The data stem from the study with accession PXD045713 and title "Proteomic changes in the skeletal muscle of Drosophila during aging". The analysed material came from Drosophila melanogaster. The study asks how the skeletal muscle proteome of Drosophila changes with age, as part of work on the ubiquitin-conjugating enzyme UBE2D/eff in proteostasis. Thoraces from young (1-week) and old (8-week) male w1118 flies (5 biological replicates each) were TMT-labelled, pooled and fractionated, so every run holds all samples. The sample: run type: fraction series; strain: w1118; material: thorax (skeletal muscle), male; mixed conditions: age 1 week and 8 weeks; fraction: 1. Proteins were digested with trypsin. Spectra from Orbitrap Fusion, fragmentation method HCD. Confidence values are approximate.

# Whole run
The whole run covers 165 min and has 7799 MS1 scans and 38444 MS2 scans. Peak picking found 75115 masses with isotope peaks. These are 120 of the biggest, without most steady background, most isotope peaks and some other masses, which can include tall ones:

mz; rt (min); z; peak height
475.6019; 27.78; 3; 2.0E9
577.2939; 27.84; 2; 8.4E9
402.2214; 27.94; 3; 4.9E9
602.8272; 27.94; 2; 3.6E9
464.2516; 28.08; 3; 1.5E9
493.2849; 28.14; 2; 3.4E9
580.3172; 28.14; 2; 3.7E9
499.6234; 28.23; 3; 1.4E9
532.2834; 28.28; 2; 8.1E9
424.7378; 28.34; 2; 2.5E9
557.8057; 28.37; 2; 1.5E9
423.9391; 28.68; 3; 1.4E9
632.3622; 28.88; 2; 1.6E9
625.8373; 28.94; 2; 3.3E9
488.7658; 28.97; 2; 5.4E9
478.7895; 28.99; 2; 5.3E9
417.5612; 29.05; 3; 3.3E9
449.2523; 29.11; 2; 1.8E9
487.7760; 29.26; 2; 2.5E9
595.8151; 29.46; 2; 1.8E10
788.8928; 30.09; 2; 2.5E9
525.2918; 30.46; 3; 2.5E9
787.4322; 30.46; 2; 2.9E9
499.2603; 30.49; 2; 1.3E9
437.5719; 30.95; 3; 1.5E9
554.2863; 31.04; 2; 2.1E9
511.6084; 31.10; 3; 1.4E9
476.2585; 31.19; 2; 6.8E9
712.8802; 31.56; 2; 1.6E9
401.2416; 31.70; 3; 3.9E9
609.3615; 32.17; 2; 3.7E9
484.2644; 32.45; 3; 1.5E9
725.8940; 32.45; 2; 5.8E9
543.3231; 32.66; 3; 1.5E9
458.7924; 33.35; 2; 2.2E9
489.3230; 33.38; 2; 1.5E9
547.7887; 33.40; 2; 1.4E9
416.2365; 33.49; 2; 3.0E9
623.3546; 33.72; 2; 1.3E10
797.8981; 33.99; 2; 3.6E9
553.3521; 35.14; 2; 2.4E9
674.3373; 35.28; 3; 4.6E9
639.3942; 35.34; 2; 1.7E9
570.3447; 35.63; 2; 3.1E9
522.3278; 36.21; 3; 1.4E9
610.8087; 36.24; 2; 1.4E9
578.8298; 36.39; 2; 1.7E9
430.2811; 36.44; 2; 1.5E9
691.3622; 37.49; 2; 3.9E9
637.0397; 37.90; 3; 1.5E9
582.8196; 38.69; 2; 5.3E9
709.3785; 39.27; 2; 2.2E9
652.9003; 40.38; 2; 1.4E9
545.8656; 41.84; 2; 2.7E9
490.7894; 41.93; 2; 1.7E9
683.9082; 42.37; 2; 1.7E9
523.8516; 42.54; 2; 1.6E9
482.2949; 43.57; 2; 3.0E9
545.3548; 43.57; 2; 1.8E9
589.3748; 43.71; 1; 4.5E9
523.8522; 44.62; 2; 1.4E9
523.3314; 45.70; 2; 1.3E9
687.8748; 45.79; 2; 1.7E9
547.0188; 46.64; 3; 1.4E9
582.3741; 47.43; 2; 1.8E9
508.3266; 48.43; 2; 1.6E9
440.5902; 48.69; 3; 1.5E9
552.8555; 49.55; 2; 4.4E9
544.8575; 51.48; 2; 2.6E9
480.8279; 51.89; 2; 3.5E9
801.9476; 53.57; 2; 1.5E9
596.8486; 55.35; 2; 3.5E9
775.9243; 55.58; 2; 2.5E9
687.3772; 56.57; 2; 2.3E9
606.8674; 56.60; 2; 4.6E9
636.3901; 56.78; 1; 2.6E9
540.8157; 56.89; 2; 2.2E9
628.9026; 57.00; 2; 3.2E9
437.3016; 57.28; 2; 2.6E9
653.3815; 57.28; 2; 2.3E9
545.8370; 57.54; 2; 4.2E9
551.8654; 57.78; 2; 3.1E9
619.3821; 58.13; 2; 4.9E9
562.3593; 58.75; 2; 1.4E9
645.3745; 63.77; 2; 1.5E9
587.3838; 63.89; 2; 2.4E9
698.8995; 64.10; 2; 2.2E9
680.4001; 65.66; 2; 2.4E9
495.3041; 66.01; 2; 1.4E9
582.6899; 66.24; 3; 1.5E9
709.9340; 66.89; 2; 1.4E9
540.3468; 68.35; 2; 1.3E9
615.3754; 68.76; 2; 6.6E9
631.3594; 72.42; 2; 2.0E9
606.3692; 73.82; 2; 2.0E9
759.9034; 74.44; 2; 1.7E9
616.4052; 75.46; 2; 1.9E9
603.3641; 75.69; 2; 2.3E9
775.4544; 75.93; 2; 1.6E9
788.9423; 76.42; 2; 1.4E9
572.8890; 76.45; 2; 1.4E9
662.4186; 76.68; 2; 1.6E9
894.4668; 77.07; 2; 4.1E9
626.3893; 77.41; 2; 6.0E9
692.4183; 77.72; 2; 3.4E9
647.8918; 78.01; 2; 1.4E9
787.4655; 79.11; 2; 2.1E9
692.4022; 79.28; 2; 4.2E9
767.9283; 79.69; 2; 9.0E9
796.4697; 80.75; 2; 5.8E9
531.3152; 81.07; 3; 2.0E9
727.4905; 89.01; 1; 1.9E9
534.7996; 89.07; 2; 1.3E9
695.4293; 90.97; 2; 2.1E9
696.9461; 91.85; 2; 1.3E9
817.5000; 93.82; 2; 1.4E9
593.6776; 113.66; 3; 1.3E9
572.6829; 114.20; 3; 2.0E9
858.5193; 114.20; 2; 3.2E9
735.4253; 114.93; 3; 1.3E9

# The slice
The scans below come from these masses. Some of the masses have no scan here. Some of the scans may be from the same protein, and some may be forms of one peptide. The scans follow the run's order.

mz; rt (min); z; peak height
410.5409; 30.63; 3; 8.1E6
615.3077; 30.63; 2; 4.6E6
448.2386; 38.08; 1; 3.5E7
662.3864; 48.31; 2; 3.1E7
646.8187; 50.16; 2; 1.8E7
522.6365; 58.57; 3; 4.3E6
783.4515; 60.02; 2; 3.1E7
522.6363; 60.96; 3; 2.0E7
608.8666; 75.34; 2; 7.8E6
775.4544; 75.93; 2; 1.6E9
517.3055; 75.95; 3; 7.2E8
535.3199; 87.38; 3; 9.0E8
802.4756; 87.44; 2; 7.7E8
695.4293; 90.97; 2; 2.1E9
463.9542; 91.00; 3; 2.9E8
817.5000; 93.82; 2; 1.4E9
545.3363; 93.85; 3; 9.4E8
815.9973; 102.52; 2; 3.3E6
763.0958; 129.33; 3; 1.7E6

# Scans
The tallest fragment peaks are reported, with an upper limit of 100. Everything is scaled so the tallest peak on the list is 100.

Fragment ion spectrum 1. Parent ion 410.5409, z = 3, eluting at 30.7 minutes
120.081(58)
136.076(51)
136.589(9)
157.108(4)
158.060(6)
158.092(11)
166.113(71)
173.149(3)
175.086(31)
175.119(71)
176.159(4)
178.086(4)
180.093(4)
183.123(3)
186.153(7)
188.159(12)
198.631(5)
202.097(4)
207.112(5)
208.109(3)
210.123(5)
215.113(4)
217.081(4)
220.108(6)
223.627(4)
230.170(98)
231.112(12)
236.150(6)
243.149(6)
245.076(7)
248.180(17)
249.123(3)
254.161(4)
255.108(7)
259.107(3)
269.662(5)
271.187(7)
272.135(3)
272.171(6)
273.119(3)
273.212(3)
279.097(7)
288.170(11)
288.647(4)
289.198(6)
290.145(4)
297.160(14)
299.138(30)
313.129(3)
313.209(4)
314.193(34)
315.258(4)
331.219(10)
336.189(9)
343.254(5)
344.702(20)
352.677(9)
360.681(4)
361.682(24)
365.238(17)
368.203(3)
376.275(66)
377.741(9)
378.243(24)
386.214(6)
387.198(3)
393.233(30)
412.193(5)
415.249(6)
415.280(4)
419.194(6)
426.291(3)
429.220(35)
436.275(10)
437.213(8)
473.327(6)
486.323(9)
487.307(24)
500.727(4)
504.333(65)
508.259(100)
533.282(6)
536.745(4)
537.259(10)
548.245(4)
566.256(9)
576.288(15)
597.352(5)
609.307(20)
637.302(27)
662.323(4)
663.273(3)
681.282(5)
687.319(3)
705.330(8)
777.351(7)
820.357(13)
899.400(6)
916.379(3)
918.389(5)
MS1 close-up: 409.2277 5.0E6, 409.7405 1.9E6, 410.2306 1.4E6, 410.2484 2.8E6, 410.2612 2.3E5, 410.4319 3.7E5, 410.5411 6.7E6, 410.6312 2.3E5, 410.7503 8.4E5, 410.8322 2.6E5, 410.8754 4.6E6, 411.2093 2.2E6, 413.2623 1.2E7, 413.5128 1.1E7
Top candidate: (tmt)-YDEFDRR
Estimated probability: 99%
Other contenders: none in contention
Peak assignments: b2 = 508.259 | tag ion = 230.170 | y1 = 175.119 | y2++ = 166.113 | immonium F = 120.081 | immonium Y = 136.076 | y3-NH3 = 429.220 | y2-NH3 = 314.193 | b1 = 393.233 | b3 = 637.302 | y5++ = 361.682 | a3 = 609.307 | a1 = 365.238 | y4-NH3 = 576.288 | y4++ = 297.160 | y6-NH3 = 820.357 | y1-NH3 = 158.092 | y2 = 331.219 | y5-H2O++ = 352.677 | y5-NH3 = 705.330 | internal DE = 245.076 | b5 = 899.400 | y6++ = 419.194 | internal DE-CO = 217.081 | y1-H2O = 157.108 | y3++ = 223.627 | y2-H2O = 313.209 | y3-NH3++ = 215.113 | y4-NH3++ = 288.647 | internal EFDR = 548.245 | internal DR = 272.135

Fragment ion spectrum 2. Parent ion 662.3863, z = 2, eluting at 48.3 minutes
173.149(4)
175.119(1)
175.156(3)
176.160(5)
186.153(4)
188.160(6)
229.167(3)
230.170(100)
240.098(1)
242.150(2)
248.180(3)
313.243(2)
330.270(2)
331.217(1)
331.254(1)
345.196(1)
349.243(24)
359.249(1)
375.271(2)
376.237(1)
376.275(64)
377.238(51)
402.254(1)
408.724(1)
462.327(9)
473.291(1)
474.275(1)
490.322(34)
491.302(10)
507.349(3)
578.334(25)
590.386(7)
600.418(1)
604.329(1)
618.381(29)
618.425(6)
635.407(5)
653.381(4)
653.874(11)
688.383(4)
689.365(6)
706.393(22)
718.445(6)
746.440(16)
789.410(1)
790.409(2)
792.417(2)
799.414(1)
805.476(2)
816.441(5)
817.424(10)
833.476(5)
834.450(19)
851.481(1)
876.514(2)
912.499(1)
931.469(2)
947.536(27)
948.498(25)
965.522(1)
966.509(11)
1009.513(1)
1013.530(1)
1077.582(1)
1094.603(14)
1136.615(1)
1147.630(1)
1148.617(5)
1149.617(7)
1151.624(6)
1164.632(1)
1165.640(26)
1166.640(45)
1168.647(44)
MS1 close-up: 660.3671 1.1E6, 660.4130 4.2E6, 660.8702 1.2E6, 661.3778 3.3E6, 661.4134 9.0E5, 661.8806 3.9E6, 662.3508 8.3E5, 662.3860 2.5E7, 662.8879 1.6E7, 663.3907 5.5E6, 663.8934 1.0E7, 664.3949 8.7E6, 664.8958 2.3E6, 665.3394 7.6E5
Top candidate: (tmt)-FLQQSDK(tmt)
Estimated probability: 99%
Other contenders: none in contention
Peak assignments: tag ion = 230.170 | y1 = 376.275 | b1 = 377.238 | b2 = 490.322 | b3 = 618.381 | y6 = 947.536 | b6 = 948.498 | y3 = 578.334 | a1 = 349.243 | y4 = 706.393 | y5 = 834.450 | b4 = 746.440 | prec-NH3++ = 653.874 | y2 = 491.302 | y5-NH3 = 817.424 | a2 = 462.327 | a3 = 590.386 | y4-NH3 = 689.365 | a4 = 718.445 | b5 = 833.476 | b5-NH3 = 816.441 | y4-H2O = 688.383 | prec-H2O++ = 653.381 | internal LQ = 242.150 | a5 = 805.476 | b6-NH3 = 931.469 | y1-NH3 = 359.249 | y2-H2O = 473.291 | y6++ = 474.275 | y5-H2O++ = 408.724

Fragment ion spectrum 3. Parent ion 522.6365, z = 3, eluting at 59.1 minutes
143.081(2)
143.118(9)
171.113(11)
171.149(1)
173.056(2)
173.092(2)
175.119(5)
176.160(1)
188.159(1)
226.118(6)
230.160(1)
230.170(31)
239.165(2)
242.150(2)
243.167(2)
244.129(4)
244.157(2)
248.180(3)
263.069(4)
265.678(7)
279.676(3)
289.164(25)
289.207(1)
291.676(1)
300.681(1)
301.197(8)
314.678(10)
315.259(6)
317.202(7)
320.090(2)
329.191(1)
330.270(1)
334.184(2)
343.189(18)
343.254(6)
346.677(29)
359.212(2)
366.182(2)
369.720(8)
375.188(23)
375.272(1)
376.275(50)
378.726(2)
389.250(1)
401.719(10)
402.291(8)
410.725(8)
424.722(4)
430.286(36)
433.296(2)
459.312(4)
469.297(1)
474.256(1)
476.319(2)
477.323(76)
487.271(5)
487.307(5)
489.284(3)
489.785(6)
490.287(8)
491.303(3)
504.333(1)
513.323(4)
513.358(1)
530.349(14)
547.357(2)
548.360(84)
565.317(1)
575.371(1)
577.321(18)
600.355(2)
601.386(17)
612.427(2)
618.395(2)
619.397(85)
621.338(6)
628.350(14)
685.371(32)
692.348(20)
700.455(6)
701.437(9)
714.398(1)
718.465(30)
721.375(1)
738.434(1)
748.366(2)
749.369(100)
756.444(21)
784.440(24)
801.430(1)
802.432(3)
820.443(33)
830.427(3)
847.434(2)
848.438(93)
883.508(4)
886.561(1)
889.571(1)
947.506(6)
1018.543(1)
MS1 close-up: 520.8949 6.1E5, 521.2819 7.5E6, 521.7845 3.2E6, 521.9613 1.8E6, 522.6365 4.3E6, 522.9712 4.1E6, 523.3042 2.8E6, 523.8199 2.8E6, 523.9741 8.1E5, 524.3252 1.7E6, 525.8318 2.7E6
Top candidate: (tmt)-SIM(ox)DGVVAATK(tmt)
Estimated probability: 99%
Other contenders: none in contention
Peak assignments: b5 = 749.369 | b6 = 848.438 | y4 = 619.397 | y3 = 548.360 | y2 = 477.323 | y1 = 376.275 | b2 = 430.286 | a6 = 820.443 | b5-CH4SO = 685.371 | tag ion = 230.170 | y5 = 718.465 | b6-CH4SO = 784.440 | b4 = 692.348 | b3 = 577.321 | y4-H2O = 601.386 | y3-H2O = 530.349 | b4-CH4SO = 628.350 | internal VA = 171.113 | y5-NH3 = 701.437 | internal VA-CO = 143.118 | a2 = 402.291 | y4-H2O++ = 301.197 | y3-H2O++ = 265.678 | b1 = 317.202 | b7 = 947.506 | y5-H2O = 700.455 | internal AAT-H2O = 226.118 | internal M(ox)D = 263.069 | y2-H2O = 459.312 | b7-CH4SO = 883.508 | internal AAT = 244.129 | b3-CH4SO = 513.323 | b6-H2O = 830.427 | internal AA = 143.081 | internal M(ox)DG = 320.090 | internal AT = 173.092 | internal VAA = 242.150 | y2++ = 239.165 | internal DG = 173.056 | a1 = 289.207 | y2-H2O++ = 230.160 | a5 = 721.375 | b8 = 1018.543

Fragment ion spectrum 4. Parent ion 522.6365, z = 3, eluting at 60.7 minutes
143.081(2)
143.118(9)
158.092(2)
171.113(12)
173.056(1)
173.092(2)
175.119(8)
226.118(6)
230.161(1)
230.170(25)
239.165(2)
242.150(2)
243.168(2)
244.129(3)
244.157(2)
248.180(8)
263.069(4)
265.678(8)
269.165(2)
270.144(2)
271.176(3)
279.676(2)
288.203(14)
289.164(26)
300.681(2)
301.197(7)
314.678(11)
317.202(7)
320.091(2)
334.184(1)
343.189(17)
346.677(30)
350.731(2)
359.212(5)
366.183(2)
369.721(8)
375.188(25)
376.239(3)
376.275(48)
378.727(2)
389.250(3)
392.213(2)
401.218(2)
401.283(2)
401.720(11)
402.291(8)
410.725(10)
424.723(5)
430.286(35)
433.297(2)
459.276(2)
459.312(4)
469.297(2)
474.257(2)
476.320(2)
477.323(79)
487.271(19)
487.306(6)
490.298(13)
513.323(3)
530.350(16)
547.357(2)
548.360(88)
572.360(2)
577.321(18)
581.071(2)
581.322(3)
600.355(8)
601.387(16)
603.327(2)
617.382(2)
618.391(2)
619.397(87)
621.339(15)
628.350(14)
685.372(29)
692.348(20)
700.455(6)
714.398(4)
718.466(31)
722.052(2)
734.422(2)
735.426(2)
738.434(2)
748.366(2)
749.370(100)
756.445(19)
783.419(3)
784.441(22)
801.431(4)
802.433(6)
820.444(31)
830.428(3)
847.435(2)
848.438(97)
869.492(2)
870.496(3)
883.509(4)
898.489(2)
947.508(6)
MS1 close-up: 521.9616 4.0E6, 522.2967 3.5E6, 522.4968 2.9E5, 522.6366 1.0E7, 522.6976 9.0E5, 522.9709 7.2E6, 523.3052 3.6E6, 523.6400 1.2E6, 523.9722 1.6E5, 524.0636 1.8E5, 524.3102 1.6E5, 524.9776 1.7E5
Same precursor as scan 3, but 2 min later. Recurring here: scan 3's b6, b7, y1, y2, y2++, y3, y4 and y5.
Top candidate: (tmt)-SIM(ox)DGVVAATK(tmt)
Estimated probability: 99%
Other contenders: none in contention
Peak assignments: b5 = 749.370 | b6 = 848.438 | y3 = 548.360 | y4 = 619.397 | y2 = 477.323 | y1 = 376.275 | b2 = 430.286 | y5 = 718.466 | a6 = 820.444 | b5-CH4SO = 685.372 | tag ion = 230.170 | b6-CH4SO = 784.441 | b4 = 692.348 | b3 = 577.321 | y4-H2O = 601.387 | y3-H2O = 530.350 | b4-CH4SO = 628.350 | internal VA = 171.113 | internal VA-CO = 143.118 | a2 = 402.291 | y3-H2O++ = 265.678 | b1 = 317.202 | y4-H2O++ = 301.197 | b7 = 947.508 | y5-H2O = 700.455 | internal AAT-H2O = 226.118 | y2-H2O = 459.312 | internal M(ox)D = 263.069 | b7-CH4SO = 883.509 | internal AAT = 244.129 | b6-H2O = 830.428 | b3-CH4SO = 513.323 | internal VAA = 242.150 | internal AA = 143.081 | internal M(ox)DG = 320.091 | y2++ = 239.165 | y5-H2O++ = 350.731 | internal AT = 173.092 | internal DG = 173.056 | y2-H2O++ = 230.161

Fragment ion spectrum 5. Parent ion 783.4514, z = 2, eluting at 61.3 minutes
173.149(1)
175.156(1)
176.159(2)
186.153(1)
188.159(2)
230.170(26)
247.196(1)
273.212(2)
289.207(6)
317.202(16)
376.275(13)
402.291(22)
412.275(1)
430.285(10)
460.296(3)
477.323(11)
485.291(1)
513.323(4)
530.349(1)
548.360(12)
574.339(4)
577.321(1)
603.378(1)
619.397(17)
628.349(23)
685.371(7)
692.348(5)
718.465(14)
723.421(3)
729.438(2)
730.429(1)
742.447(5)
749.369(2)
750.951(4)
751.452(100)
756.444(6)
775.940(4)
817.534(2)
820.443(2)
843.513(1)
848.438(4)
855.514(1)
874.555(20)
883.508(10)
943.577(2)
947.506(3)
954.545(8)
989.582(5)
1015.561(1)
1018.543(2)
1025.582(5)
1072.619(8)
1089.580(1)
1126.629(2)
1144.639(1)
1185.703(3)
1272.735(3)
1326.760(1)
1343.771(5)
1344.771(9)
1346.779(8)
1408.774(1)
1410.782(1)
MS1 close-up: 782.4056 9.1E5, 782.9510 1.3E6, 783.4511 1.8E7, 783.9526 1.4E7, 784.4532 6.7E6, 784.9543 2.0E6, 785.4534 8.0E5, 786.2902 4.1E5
Same neutral mass as scan 3, at another charge, but 2 min later. Shared peaks include scan 3's b6, b7, b8, y1, y2, y3, y4 and y5.
Top candidate: (tmt)-SIM(ox)DGVVAATK(tmt)
Estimated probability: 99%
Other contenders: none in contention
Peak assignments: prec-CH4SO++ = 751.452 | tag ion = 230.170 | b4-CH4SO = 628.349 | a2 = 402.291 | y7 = 874.555 | y4 = 619.397 | b1 = 317.202 | y5 = 718.465 | y1 = 376.275 | y3 = 548.360 | y2 = 477.323 | b2 = 430.285 | b7-CH4SO = 883.508 | b8-CH4SO = 954.545 | y9-CH4SO = 1072.619 | b5-CH4SO = 685.371 | a1 = 289.207 | b4 = 692.348 | y8 = 989.582 | b9-CH4SO = 1025.582 | b3-CH4SO = 513.323 | b6 = 848.438 | y10-CH4SO = 1185.703 | y2-NH3 = 460.296 | b7 = 947.506 | b5 = 749.369 | a6 = 820.443 | y6 = 817.534 | b8 = 1018.543 | b10-CH4SO = 1126.629 | y3-H2O = 530.349 | b3 = 577.321 | b9 = 1089.580 | b2-H2O = 412.275

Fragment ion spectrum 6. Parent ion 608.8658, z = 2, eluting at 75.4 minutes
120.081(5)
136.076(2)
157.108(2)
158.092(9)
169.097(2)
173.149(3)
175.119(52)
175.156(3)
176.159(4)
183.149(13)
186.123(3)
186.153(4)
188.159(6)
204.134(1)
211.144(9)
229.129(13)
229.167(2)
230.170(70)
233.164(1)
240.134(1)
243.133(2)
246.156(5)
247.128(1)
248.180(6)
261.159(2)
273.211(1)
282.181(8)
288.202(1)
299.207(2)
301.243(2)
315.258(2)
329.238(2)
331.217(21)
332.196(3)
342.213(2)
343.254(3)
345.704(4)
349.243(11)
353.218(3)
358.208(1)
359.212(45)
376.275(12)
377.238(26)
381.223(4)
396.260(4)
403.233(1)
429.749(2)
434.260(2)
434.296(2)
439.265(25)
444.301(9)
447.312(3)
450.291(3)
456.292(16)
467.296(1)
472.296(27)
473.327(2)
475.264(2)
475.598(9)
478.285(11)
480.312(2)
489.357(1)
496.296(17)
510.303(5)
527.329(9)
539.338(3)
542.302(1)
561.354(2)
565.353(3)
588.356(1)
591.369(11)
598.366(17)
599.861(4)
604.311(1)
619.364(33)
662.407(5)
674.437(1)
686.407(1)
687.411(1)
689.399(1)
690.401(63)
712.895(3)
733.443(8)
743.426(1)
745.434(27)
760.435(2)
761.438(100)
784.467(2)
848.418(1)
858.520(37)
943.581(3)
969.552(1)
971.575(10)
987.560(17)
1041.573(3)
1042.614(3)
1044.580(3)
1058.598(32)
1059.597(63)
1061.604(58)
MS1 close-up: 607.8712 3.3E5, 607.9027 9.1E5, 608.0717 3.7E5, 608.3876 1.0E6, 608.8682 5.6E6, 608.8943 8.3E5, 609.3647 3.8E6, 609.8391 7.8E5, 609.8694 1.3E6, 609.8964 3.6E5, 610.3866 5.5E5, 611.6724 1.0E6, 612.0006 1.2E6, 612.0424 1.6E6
Top candidate: (tmt)-ELFAAPIAR
Estimated probability: 99%
Other contenders: none in contention
Peak assignments: b5 = 761.438 | tag ion = 230.170 | b4 = 690.401 | y1 = 175.119 | b1 = 359.212 | y8 = 858.520 | b3 = 619.364 | b2 = 472.296 | y7 = 745.434 | y4-NH3 = 439.265 | a1 = 331.217 | y6 = 598.366 | y4 = 456.292 | y2-NH3 = 229.129 | internal PI-CO = 183.149 | a3 = 591.369 | b7 = 971.575 | internal PI = 211.144 | y5 = 527.329 | a2 = 444.301 | y1-NH3 = 158.092 | internal API = 282.181 | a5 = 733.443 | immonium F = 120.081 | y5-NH3 = 510.303 | a4 = 662.407 | y2 = 246.156 | prec-H2O++ = 599.861 | a7 = 943.581 | internal LFA = 332.196 | internal AAPI = 353.218 | b8 = 1042.614 | y3-NH3 = 342.213 | y1-H2O = 157.108 | internal LF = 261.159 | internal AP = 169.097 | internal LFAA = 403.233 | b5-H2O = 743.426 | internal LF-CO = 233.164 | internal AAP = 240.134

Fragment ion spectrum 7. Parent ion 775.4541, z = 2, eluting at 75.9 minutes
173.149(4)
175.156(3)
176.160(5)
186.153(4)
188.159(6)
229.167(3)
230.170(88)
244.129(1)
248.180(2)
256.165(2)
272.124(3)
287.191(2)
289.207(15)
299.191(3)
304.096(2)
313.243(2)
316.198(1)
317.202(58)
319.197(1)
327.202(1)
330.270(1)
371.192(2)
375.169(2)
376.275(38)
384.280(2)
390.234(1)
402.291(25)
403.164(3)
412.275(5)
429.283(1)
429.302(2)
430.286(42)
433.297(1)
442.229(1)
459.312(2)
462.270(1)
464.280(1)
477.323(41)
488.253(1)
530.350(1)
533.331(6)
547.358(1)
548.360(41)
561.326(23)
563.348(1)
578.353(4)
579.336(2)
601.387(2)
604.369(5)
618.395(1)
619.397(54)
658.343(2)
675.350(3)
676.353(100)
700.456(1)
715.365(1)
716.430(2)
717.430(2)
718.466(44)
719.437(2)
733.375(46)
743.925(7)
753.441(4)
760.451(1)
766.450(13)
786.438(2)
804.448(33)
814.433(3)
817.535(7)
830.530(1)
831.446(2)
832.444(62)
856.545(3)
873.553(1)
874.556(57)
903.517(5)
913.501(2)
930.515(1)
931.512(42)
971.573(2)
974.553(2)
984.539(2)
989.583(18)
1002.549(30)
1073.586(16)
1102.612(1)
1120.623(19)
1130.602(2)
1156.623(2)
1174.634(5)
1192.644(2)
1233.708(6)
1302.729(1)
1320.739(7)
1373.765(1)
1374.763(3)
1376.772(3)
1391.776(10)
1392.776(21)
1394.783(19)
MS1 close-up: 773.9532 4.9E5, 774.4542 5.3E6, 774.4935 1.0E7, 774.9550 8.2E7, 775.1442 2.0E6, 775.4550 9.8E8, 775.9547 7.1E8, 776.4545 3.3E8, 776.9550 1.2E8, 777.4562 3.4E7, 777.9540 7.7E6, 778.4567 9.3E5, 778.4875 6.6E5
Compared with scan 3, this peptide measures about 15.99 Da lighter. Shared peaks include scan 3's b1, b2, y1, y2, y3, y4 and y5. Shifted by that mass: scan 3's b3 to 561.326, b4 to 676.353, b5 to 733.375, b6 to 832.444, b7 to 931.512.
Top candidate: (tmt)-SIMDGVVAATK(tmt)
Estimated probability: 99%
Other contenders: none in contention
Peak assignments: b4 = 676.353 | tag ion = 230.170 | b6 = 832.444 | b1 = 317.202 | y7 = 874.556 | y4 = 619.397 | b5 = 733.375 | y5 = 718.466 | b2 = 430.286 | b7 = 931.512 | y3 = 548.360 | y2 = 477.323 | y1 = 376.275 | a6 = 804.448 | b8 = 1002.549 | a2 = 402.291 | b3 = 561.326 | y9 = 1120.623 | y8 = 989.583 | b9 = 1073.586 | a1 = 289.207 | prec-H2O++ = 766.450 | y6 = 817.535 | y10 = 1233.708 | a3 = 533.331 | b2-H2O = 412.275 | a7 = 903.517 | b10 = 1174.634 | internal MDGV = 403.164 | internal DGV = 272.124 | y7-H2O = 856.545 | b6-H2O = 814.433 | internal MDG = 304.096 | y4-H2O = 601.387 | b4-H2O = 658.343 | b10-H2O = 1156.623 | b7-H2O = 913.501 | internal GVV = 256.165 | y2-H2O = 459.312 | internal DGVV = 371.192 | a8 = 974.553 | b8-H2O = 984.539 | y8-H2O = 971.573 | y3-H2O = 530.350 | y5-H2O = 700.456 | y9-H2O = 1102.612 | internal GVVA = 327.202 | b5-H2O = 715.365 | internal AAT = 244.129

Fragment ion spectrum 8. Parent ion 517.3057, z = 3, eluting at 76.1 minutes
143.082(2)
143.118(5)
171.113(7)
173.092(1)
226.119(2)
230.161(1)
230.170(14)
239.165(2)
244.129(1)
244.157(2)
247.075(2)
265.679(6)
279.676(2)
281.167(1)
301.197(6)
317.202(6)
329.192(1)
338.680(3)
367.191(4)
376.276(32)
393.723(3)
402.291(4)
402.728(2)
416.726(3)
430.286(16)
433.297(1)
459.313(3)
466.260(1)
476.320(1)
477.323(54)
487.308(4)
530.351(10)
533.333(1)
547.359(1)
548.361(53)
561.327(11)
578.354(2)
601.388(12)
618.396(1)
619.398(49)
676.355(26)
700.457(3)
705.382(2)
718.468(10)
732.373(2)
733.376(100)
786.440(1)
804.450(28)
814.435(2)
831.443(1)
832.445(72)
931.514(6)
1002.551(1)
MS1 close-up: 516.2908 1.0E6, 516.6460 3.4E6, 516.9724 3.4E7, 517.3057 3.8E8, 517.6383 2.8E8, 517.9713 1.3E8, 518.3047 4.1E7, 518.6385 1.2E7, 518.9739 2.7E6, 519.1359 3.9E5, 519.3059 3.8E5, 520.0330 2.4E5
Same neutral mass as scan 7, at another charge and at about the same time. The peaks in common include scan 7's b6, b7, b8, y1, y2, y3, y4 and y5.
Top candidate: (tmt)-SIMDGVVAATK(tmt)
Estimated probability: 99%
Other contenders: none in contention
Peak assignments: b5 = 733.376 | b6 = 832.445 | y2 = 477.323 | y3 = 548.361 | y4 = 619.398 | y1 = 376.276 | a6 = 804.450 | b4 = 676.355 | b2 = 430.286 | tag ion = 230.170 | y4-H2O = 601.388 | b3 = 561.327 | y3-H2O = 530.351 | y5 = 718.468 | internal VA = 171.113 | b1 = 317.202 | b7 = 931.514 | y3-H2O++ = 265.679 | y4-H2O++ = 301.197 | internal VA-CO = 143.118 | a2 = 402.291 | y2-H2O = 459.313 | y5-H2O = 700.457 | internal AAT-H2O = 226.119 | internal AA = 143.082 | internal MD = 247.075 | b6-H2O = 814.435 | a5 = 705.382 | y2++ = 239.165 | internal AAT = 244.129 | internal AT = 173.092 | a3 = 533.333 | y2-H2O++ = 230.161 | b8 = 1002.551

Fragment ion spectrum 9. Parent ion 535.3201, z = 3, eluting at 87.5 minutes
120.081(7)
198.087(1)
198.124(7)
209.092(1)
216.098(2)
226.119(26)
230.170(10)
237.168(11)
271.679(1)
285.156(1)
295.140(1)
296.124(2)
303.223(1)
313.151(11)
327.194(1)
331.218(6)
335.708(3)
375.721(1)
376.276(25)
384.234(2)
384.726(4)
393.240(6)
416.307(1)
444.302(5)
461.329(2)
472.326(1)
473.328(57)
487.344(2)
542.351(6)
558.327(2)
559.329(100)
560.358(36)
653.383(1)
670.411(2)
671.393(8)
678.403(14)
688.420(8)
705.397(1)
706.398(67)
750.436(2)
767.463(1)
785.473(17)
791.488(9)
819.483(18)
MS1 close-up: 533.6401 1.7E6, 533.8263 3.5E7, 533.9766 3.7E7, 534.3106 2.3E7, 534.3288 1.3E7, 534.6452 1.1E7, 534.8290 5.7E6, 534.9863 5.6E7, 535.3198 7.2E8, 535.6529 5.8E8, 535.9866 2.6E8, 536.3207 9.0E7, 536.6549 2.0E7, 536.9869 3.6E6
Top candidate: (tmt)-TLDFIPQSPK(tmt)
Estimated probability: 99%
Other contenders: none in contention
Peak assignments: b3 = 559.329 | b4 = 706.398 | y2 = 473.328 | y3 = 560.358 | internal PQ = 226.119 | y1 = 376.276 | b5 = 819.483 | y5 = 785.473 | a4 = 678.403 | y2++ = 237.168 | internal PQS = 313.151 | tag ion = 230.170 | a5 = 791.488 | y4-NH3 = 671.393 | y4 = 688.420 | internal PQ-CO = 198.124 | immonium F = 120.081 | y5++ = 393.240 | b1 = 331.218 | y3-H2O = 542.351 | b2 = 444.302 | y5-NH3++ = 384.726 | y4-H2O++ = 335.708 | internal QS = 216.098 | y4-H2O = 670.411 | y5-H2O++ = 384.234 | a1 = 303.223 | y5-H2O = 767.463 | a2 = 416.307 | y3-H2O++ = 271.679 | internal QS-H2O = 198.087 | internal PQS-H2O = 295.140

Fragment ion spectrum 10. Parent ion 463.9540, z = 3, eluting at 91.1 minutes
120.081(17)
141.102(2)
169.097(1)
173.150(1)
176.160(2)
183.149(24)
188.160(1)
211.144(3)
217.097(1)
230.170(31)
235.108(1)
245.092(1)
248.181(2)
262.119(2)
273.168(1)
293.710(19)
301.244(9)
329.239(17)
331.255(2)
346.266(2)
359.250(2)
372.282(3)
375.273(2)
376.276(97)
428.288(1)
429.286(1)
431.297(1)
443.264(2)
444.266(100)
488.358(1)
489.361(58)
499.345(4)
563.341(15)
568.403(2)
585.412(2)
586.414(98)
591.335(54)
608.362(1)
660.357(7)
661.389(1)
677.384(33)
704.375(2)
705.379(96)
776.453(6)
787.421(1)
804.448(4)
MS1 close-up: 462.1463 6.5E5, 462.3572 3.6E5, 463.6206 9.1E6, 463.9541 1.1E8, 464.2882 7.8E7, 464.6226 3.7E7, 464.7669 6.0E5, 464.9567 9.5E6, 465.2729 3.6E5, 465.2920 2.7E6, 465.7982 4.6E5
Top candidate: (tmt)-VDFNVPIK(tmt)
Estimated probability: 99%
Other contenders: none in contention
Peak assignments: b2 = 444.266 | y3 = 586.414 | y1 = 376.276 | b4 = 705.379 | y2 = 489.361 | b3 = 591.335 | a4 = 677.384 | tag ion = 230.170 | internal PI-CO = 183.149 | y3++ = 293.710 | b1 = 329.239 | immonium F = 120.081 | a3 = 563.341 | a1 = 301.244 | a5 = 776.453 | b5 = 804.448 | internal PI = 211.144 | internal FN = 262.119 | y1-NH3 = 359.250 | y3-H2O = 568.403 | b5-NH3 = 787.421

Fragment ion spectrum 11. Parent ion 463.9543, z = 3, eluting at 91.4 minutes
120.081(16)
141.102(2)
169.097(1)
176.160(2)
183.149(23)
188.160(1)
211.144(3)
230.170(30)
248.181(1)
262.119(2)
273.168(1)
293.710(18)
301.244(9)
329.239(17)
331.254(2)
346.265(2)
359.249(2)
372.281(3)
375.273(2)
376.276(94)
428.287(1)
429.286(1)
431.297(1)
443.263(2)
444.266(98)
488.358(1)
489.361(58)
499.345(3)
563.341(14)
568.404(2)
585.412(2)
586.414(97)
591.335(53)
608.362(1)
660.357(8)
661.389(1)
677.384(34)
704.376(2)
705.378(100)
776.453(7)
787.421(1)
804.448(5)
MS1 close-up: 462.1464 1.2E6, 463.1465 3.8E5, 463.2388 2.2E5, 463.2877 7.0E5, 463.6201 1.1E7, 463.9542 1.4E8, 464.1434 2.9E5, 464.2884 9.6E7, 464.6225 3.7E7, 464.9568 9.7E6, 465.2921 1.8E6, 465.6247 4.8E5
The same precursor as scan 10 and at about the same time. Shared peaks include scan 10's b2, b3, b4, b5, y1, y2, y3 and y3++.
Top candidate: (tmt)-VDFNVPIK(tmt)
Estimated probability: 99%
Other contenders: none in contention
Peak assignments: b4 = 705.378 | b2 = 444.266 | y3 = 586.414 | y1 = 376.276 | y2 = 489.361 | b3 = 591.335 | a4 = 677.384 | tag ion = 230.170 | internal PI-CO = 183.149 | y3++ = 293.710 | b1 = 329.239 | immonium F = 120.081 | a3 = 563.341 | a1 = 301.244 | a5 = 776.453 | b5 = 804.448 | internal PI = 211.144 | internal FN = 262.119 | y1-NH3 = 359.249 | y3-H2O = 568.404 | b5-NH3 = 787.421

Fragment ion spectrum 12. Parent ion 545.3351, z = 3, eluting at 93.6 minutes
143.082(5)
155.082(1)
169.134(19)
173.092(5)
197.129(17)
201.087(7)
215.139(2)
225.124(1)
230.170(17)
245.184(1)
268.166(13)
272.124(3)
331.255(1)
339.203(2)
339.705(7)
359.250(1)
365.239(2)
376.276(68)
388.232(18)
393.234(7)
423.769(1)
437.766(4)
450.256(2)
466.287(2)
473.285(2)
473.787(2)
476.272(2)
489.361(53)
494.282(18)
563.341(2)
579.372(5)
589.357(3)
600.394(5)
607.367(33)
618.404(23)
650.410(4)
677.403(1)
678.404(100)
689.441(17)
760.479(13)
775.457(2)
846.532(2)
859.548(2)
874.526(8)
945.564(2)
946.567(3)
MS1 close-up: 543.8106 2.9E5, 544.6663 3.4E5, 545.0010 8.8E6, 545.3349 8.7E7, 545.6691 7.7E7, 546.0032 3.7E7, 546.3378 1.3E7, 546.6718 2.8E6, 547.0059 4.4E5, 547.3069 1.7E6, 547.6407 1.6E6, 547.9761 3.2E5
Top candidate: (tmt)-YTLAPVAAELK(tmt)
Estimated probability: 99%
Other contenders: none in contention
Peak assignments: b4 = 678.404 | y1 = 376.276 | y2 = 489.361 | b3 = 607.367 | y3 = 618.404 | internal PV-CO = 169.134 | b2 = 494.282 | internal PV = 197.129 | tag ion = 230.170 | y4 = 689.441 | y5 = 760.479 | internal APV = 268.166 | b6 = 874.526 | b1 = 393.234 | internal AE = 201.087 | y3-H2O = 600.394 | internal AE-CO = 173.092 | a3 = 579.372 | internal AA = 143.082 | a4 = 650.410 | internal AAE = 272.124 | b3-H2O = 589.357 | b7 isotope = 946.567 | b7 = 945.564 | internal APVA = 339.203 | a1 = 365.239 | b2-H2O = 476.272 | b5 = 775.457 | a6 = 846.532 | a2 = 466.287 | y6 = 859.548 | internal TL = 215.139 | y1-NH3 = 359.250 | y2++ = 245.184

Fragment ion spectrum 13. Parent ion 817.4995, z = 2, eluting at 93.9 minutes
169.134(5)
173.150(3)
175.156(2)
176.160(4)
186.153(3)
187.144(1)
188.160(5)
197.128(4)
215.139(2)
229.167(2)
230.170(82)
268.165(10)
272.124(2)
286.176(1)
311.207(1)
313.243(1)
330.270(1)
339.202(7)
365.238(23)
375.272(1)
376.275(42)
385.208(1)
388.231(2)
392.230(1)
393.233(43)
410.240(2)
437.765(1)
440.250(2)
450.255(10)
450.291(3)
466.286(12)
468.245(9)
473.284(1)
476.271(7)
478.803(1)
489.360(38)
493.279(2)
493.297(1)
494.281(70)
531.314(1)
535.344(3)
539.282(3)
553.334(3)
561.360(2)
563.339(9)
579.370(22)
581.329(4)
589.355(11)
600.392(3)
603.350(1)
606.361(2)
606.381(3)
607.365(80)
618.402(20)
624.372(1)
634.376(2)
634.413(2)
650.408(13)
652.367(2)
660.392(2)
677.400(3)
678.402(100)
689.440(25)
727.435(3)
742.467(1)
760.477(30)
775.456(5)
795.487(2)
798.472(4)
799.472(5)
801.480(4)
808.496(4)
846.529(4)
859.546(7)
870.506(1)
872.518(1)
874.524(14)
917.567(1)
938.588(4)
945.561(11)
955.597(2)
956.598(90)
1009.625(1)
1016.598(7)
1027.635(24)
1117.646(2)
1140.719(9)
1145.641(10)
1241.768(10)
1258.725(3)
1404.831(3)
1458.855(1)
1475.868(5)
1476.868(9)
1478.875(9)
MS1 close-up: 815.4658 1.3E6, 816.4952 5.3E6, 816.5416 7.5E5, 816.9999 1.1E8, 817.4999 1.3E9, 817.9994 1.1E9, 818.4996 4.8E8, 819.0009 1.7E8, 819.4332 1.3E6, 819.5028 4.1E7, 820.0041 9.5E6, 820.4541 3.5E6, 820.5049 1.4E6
Same neutral mass as scan 12, at another charge and at about the same time. Recurring here: scan 12's b6, b7, y1, y2, y3, y4, y5 and y6.
Top candidate: (tmt)-YTLAPVAAELK(tmt)
Estimated probability: 99%
Other contenders: none in contention
Peak assignments: b4 = 678.402 | y7 = 956.598 | tag ion = 230.170 | b3 = 607.365 | b2 = 494.281 | b1 = 393.233 | y1 = 376.275 | y2 = 489.360 | y5 = 760.477 | y4 = 689.440 | y8 = 1027.635 | a1 = 365.238 | a3 = 579.370 | y3 = 618.402 | b6 = 874.524 | a4 = 650.408 | a2 = 466.286 | b7 = 945.561 | b3-H2O = 589.355 | y10 = 1241.768 | b9 = 1145.641 | internal APV = 268.165 | internal PVAAE = 468.245 | y9 = 1140.719 | b8 = 1016.598 | b2-H2O = 476.271 | y6 = 859.546 | internal APVA = 339.202 | internal PV-CO = 169.134 | b5 = 775.456 | internal PV = 197.128 | internal PVAAEL = 581.329 | prec-H2O++ = 808.496 | a6 = 846.529 | y7-H2O = 938.588 | b10 = 1258.725 | y3-H2O = 600.392 | internal AAE = 272.124 | b4-H2O = 660.392 | internal TL = 215.139 | a9 = 1117.646 | y8-H2O = 1009.625 | a7 = 917.567 | internal AAEL = 385.208 | y5-H2O = 742.467 | internal TLA = 286.176 | internal TL-CO = 187.144 | y7++ = 478.803

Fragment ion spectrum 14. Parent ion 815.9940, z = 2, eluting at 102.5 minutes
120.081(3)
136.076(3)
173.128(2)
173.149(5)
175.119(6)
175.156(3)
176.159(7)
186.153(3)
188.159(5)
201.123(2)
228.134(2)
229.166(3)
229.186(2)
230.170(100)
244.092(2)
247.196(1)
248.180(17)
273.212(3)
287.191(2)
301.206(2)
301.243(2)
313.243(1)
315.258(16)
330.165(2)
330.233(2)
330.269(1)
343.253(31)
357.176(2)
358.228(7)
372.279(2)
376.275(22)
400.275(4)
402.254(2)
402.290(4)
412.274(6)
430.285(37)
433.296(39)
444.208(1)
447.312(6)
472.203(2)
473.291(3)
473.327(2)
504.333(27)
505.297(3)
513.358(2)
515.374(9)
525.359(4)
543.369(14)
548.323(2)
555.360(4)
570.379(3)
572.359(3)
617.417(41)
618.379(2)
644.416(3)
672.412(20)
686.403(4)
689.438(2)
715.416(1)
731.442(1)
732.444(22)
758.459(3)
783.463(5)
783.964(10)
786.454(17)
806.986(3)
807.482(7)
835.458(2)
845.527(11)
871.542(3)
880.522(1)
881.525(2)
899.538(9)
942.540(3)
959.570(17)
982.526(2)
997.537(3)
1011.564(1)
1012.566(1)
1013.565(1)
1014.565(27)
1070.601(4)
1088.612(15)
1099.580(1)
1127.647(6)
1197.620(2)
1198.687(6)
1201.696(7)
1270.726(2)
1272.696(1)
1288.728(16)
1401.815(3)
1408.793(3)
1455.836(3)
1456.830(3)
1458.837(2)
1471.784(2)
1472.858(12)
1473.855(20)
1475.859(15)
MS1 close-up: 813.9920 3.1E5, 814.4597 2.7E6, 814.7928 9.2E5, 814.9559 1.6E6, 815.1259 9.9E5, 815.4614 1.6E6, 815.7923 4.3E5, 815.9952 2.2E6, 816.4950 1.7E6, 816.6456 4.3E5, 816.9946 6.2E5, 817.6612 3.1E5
Top candidate: (tmt)-LSIENLDLAGK(tmt)
Estimated probability: 99%
Other contenders: none in contention
Peak assignments: tag ion = 230.170 | y4 = 617.417 | y2 = 433.296 | b2 = 430.285 | b1 = 343.253 | b7 = 1014.565 | y3 = 504.333 | y5 = 732.444 | y1 = 376.275 | b4 = 672.412 | y7 = 959.570 | b5 = 786.454 | a1 = 315.258 | y10 = 1288.728 | y8 = 1088.612 | b3 = 543.369 | y6 = 845.527 | a3 = 515.374 | b6 = 899.538 | y9 = 1201.696 | prec-NH3++ = 807.482 | b8 = 1127.647 | b2-H2O = 412.274 | b9 = 1198.687 | b3-H2O = 525.359 | a2 = 402.290 | y8-H2O = 1070.601 | prec-H2O++ = 806.986 | a4 = 644.416 | a6 = 871.542 | a5 = 758.459 | y7-NH3 = 942.540 | b7-NH3 = 997.537 | internal SI = 201.123 | internal SI-CO = 173.128 | b6-H2O = 881.525 | internal SIE = 330.165 | internal ENLD = 472.203 | internal NL = 228.134 | internal IEN = 357.176 | y10-H2O = 1270.726 | internal EN = 244.092 | internal SIEN = 444.208 | y5-NH3 = 715.416

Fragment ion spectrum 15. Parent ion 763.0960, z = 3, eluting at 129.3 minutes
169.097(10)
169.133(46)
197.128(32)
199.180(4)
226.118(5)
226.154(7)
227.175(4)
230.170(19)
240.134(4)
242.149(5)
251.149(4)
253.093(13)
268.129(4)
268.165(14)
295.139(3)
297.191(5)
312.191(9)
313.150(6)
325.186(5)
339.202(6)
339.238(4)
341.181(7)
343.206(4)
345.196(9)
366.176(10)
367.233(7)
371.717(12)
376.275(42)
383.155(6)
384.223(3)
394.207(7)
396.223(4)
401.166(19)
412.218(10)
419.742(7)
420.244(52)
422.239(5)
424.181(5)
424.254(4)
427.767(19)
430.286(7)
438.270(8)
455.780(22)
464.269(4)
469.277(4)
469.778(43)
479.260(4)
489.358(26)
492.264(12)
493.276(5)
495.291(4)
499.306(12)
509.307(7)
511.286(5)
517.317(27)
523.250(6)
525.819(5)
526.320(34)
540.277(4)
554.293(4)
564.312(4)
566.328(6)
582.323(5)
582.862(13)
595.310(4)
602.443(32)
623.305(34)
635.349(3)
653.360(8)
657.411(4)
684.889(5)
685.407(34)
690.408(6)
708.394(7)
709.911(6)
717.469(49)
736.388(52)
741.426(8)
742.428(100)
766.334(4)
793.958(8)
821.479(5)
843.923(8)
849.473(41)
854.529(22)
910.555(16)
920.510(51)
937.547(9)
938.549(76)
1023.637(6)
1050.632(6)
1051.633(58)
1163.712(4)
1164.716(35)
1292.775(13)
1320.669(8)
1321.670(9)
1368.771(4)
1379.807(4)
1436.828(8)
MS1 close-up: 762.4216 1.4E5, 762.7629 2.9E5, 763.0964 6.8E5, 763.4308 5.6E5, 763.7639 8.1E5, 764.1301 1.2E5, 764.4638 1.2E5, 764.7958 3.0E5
Top candidate: (tmt)-DFMLLAPSTDIHDLIK(tmt)
Estimated probability: 99%
Other contenders: none in contention
Peak assignments: b4 = 736.388 | b6 = 920.510 | y4 = 717.469 | y1 = 376.275 | b5 = 849.473 | b3 = 623.305 | y3 = 602.443 | y2 = 489.358 | y5 = 854.529 | internal PSTD = 401.166 | tag ion = 230.170 | y5++ = 427.767 | b2 = 492.264 | internal DIH = 366.176 | b10 isotope = 1321.670 | b1 = 345.196 | b10 = 1320.669 | a4 = 708.394 | a5 = 821.479 | internal IHDL = 479.260 | a3 = 595.310 | a2 = 464.269

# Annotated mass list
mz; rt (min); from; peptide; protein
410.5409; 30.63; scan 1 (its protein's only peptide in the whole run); (tmt)-YDEFDRR; snRNP-U1-70K (rests on one peptide)
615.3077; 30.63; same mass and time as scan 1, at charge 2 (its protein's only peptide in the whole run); (tmt)-YDEFDRR; snRNP-U1-70K (rests on one peptide)
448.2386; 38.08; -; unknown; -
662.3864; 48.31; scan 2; (tmt)-FLQQSDK(tmt); SCaMC
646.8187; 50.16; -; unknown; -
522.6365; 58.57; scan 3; (tmt)-SIM(ox)DGVVAATK(tmt); Pgk
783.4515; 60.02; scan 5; (tmt)-SIM(ox)DGVVAATK(tmt); Pgk
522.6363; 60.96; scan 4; (tmt)-SIM(ox)DGVVAATK(tmt); Pgk
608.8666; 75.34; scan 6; (tmt)-ELFAAPIAR; Pgk
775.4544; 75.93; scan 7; (tmt)-SIMDGVVAATK(tmt); Pgk
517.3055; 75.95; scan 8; (tmt)-SIMDGVVAATK(tmt); Pgk
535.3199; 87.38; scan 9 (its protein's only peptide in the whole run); (tmt)-TLDFIPQSPK(tmt); Gs2 (rests on one peptide)
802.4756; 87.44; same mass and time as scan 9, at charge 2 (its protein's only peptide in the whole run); (tmt)-TLDFIPQSPK(tmt); Gs2 (rests on one peptide)
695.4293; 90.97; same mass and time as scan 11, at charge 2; (tmt)-VDFNVPIK(tmt); Pgk
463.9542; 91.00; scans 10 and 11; (tmt)-VDFNVPIK(tmt); Pgk
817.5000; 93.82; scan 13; (tmt)-YTLAPVAAELK(tmt); Pgk
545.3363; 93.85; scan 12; (tmt)-YTLAPVAAELK(tmt); Pgk
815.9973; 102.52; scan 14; (tmt)-LSIENLDLAGK(tmt); Pgk
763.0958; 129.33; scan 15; (tmt)-DFMLLAPSTDIHDLIK(tmt); SCaMC

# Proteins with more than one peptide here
- Scans 2 and 15: 2 peptides of GH25190p (SCaMC, Q8MR46). These scans cover residues 154-160 and 240-255 of its 520 residues.
- Scans 3, 4, 5, 6, 7, 8, 10, 11, 12, 13 and 14: 5 peptides of Phosphoglycerate kinase (Pgk, Q01604). These scans cover residues 6-16, 22-29, 74-84, 320-328 and 352-362 of its 415 residues.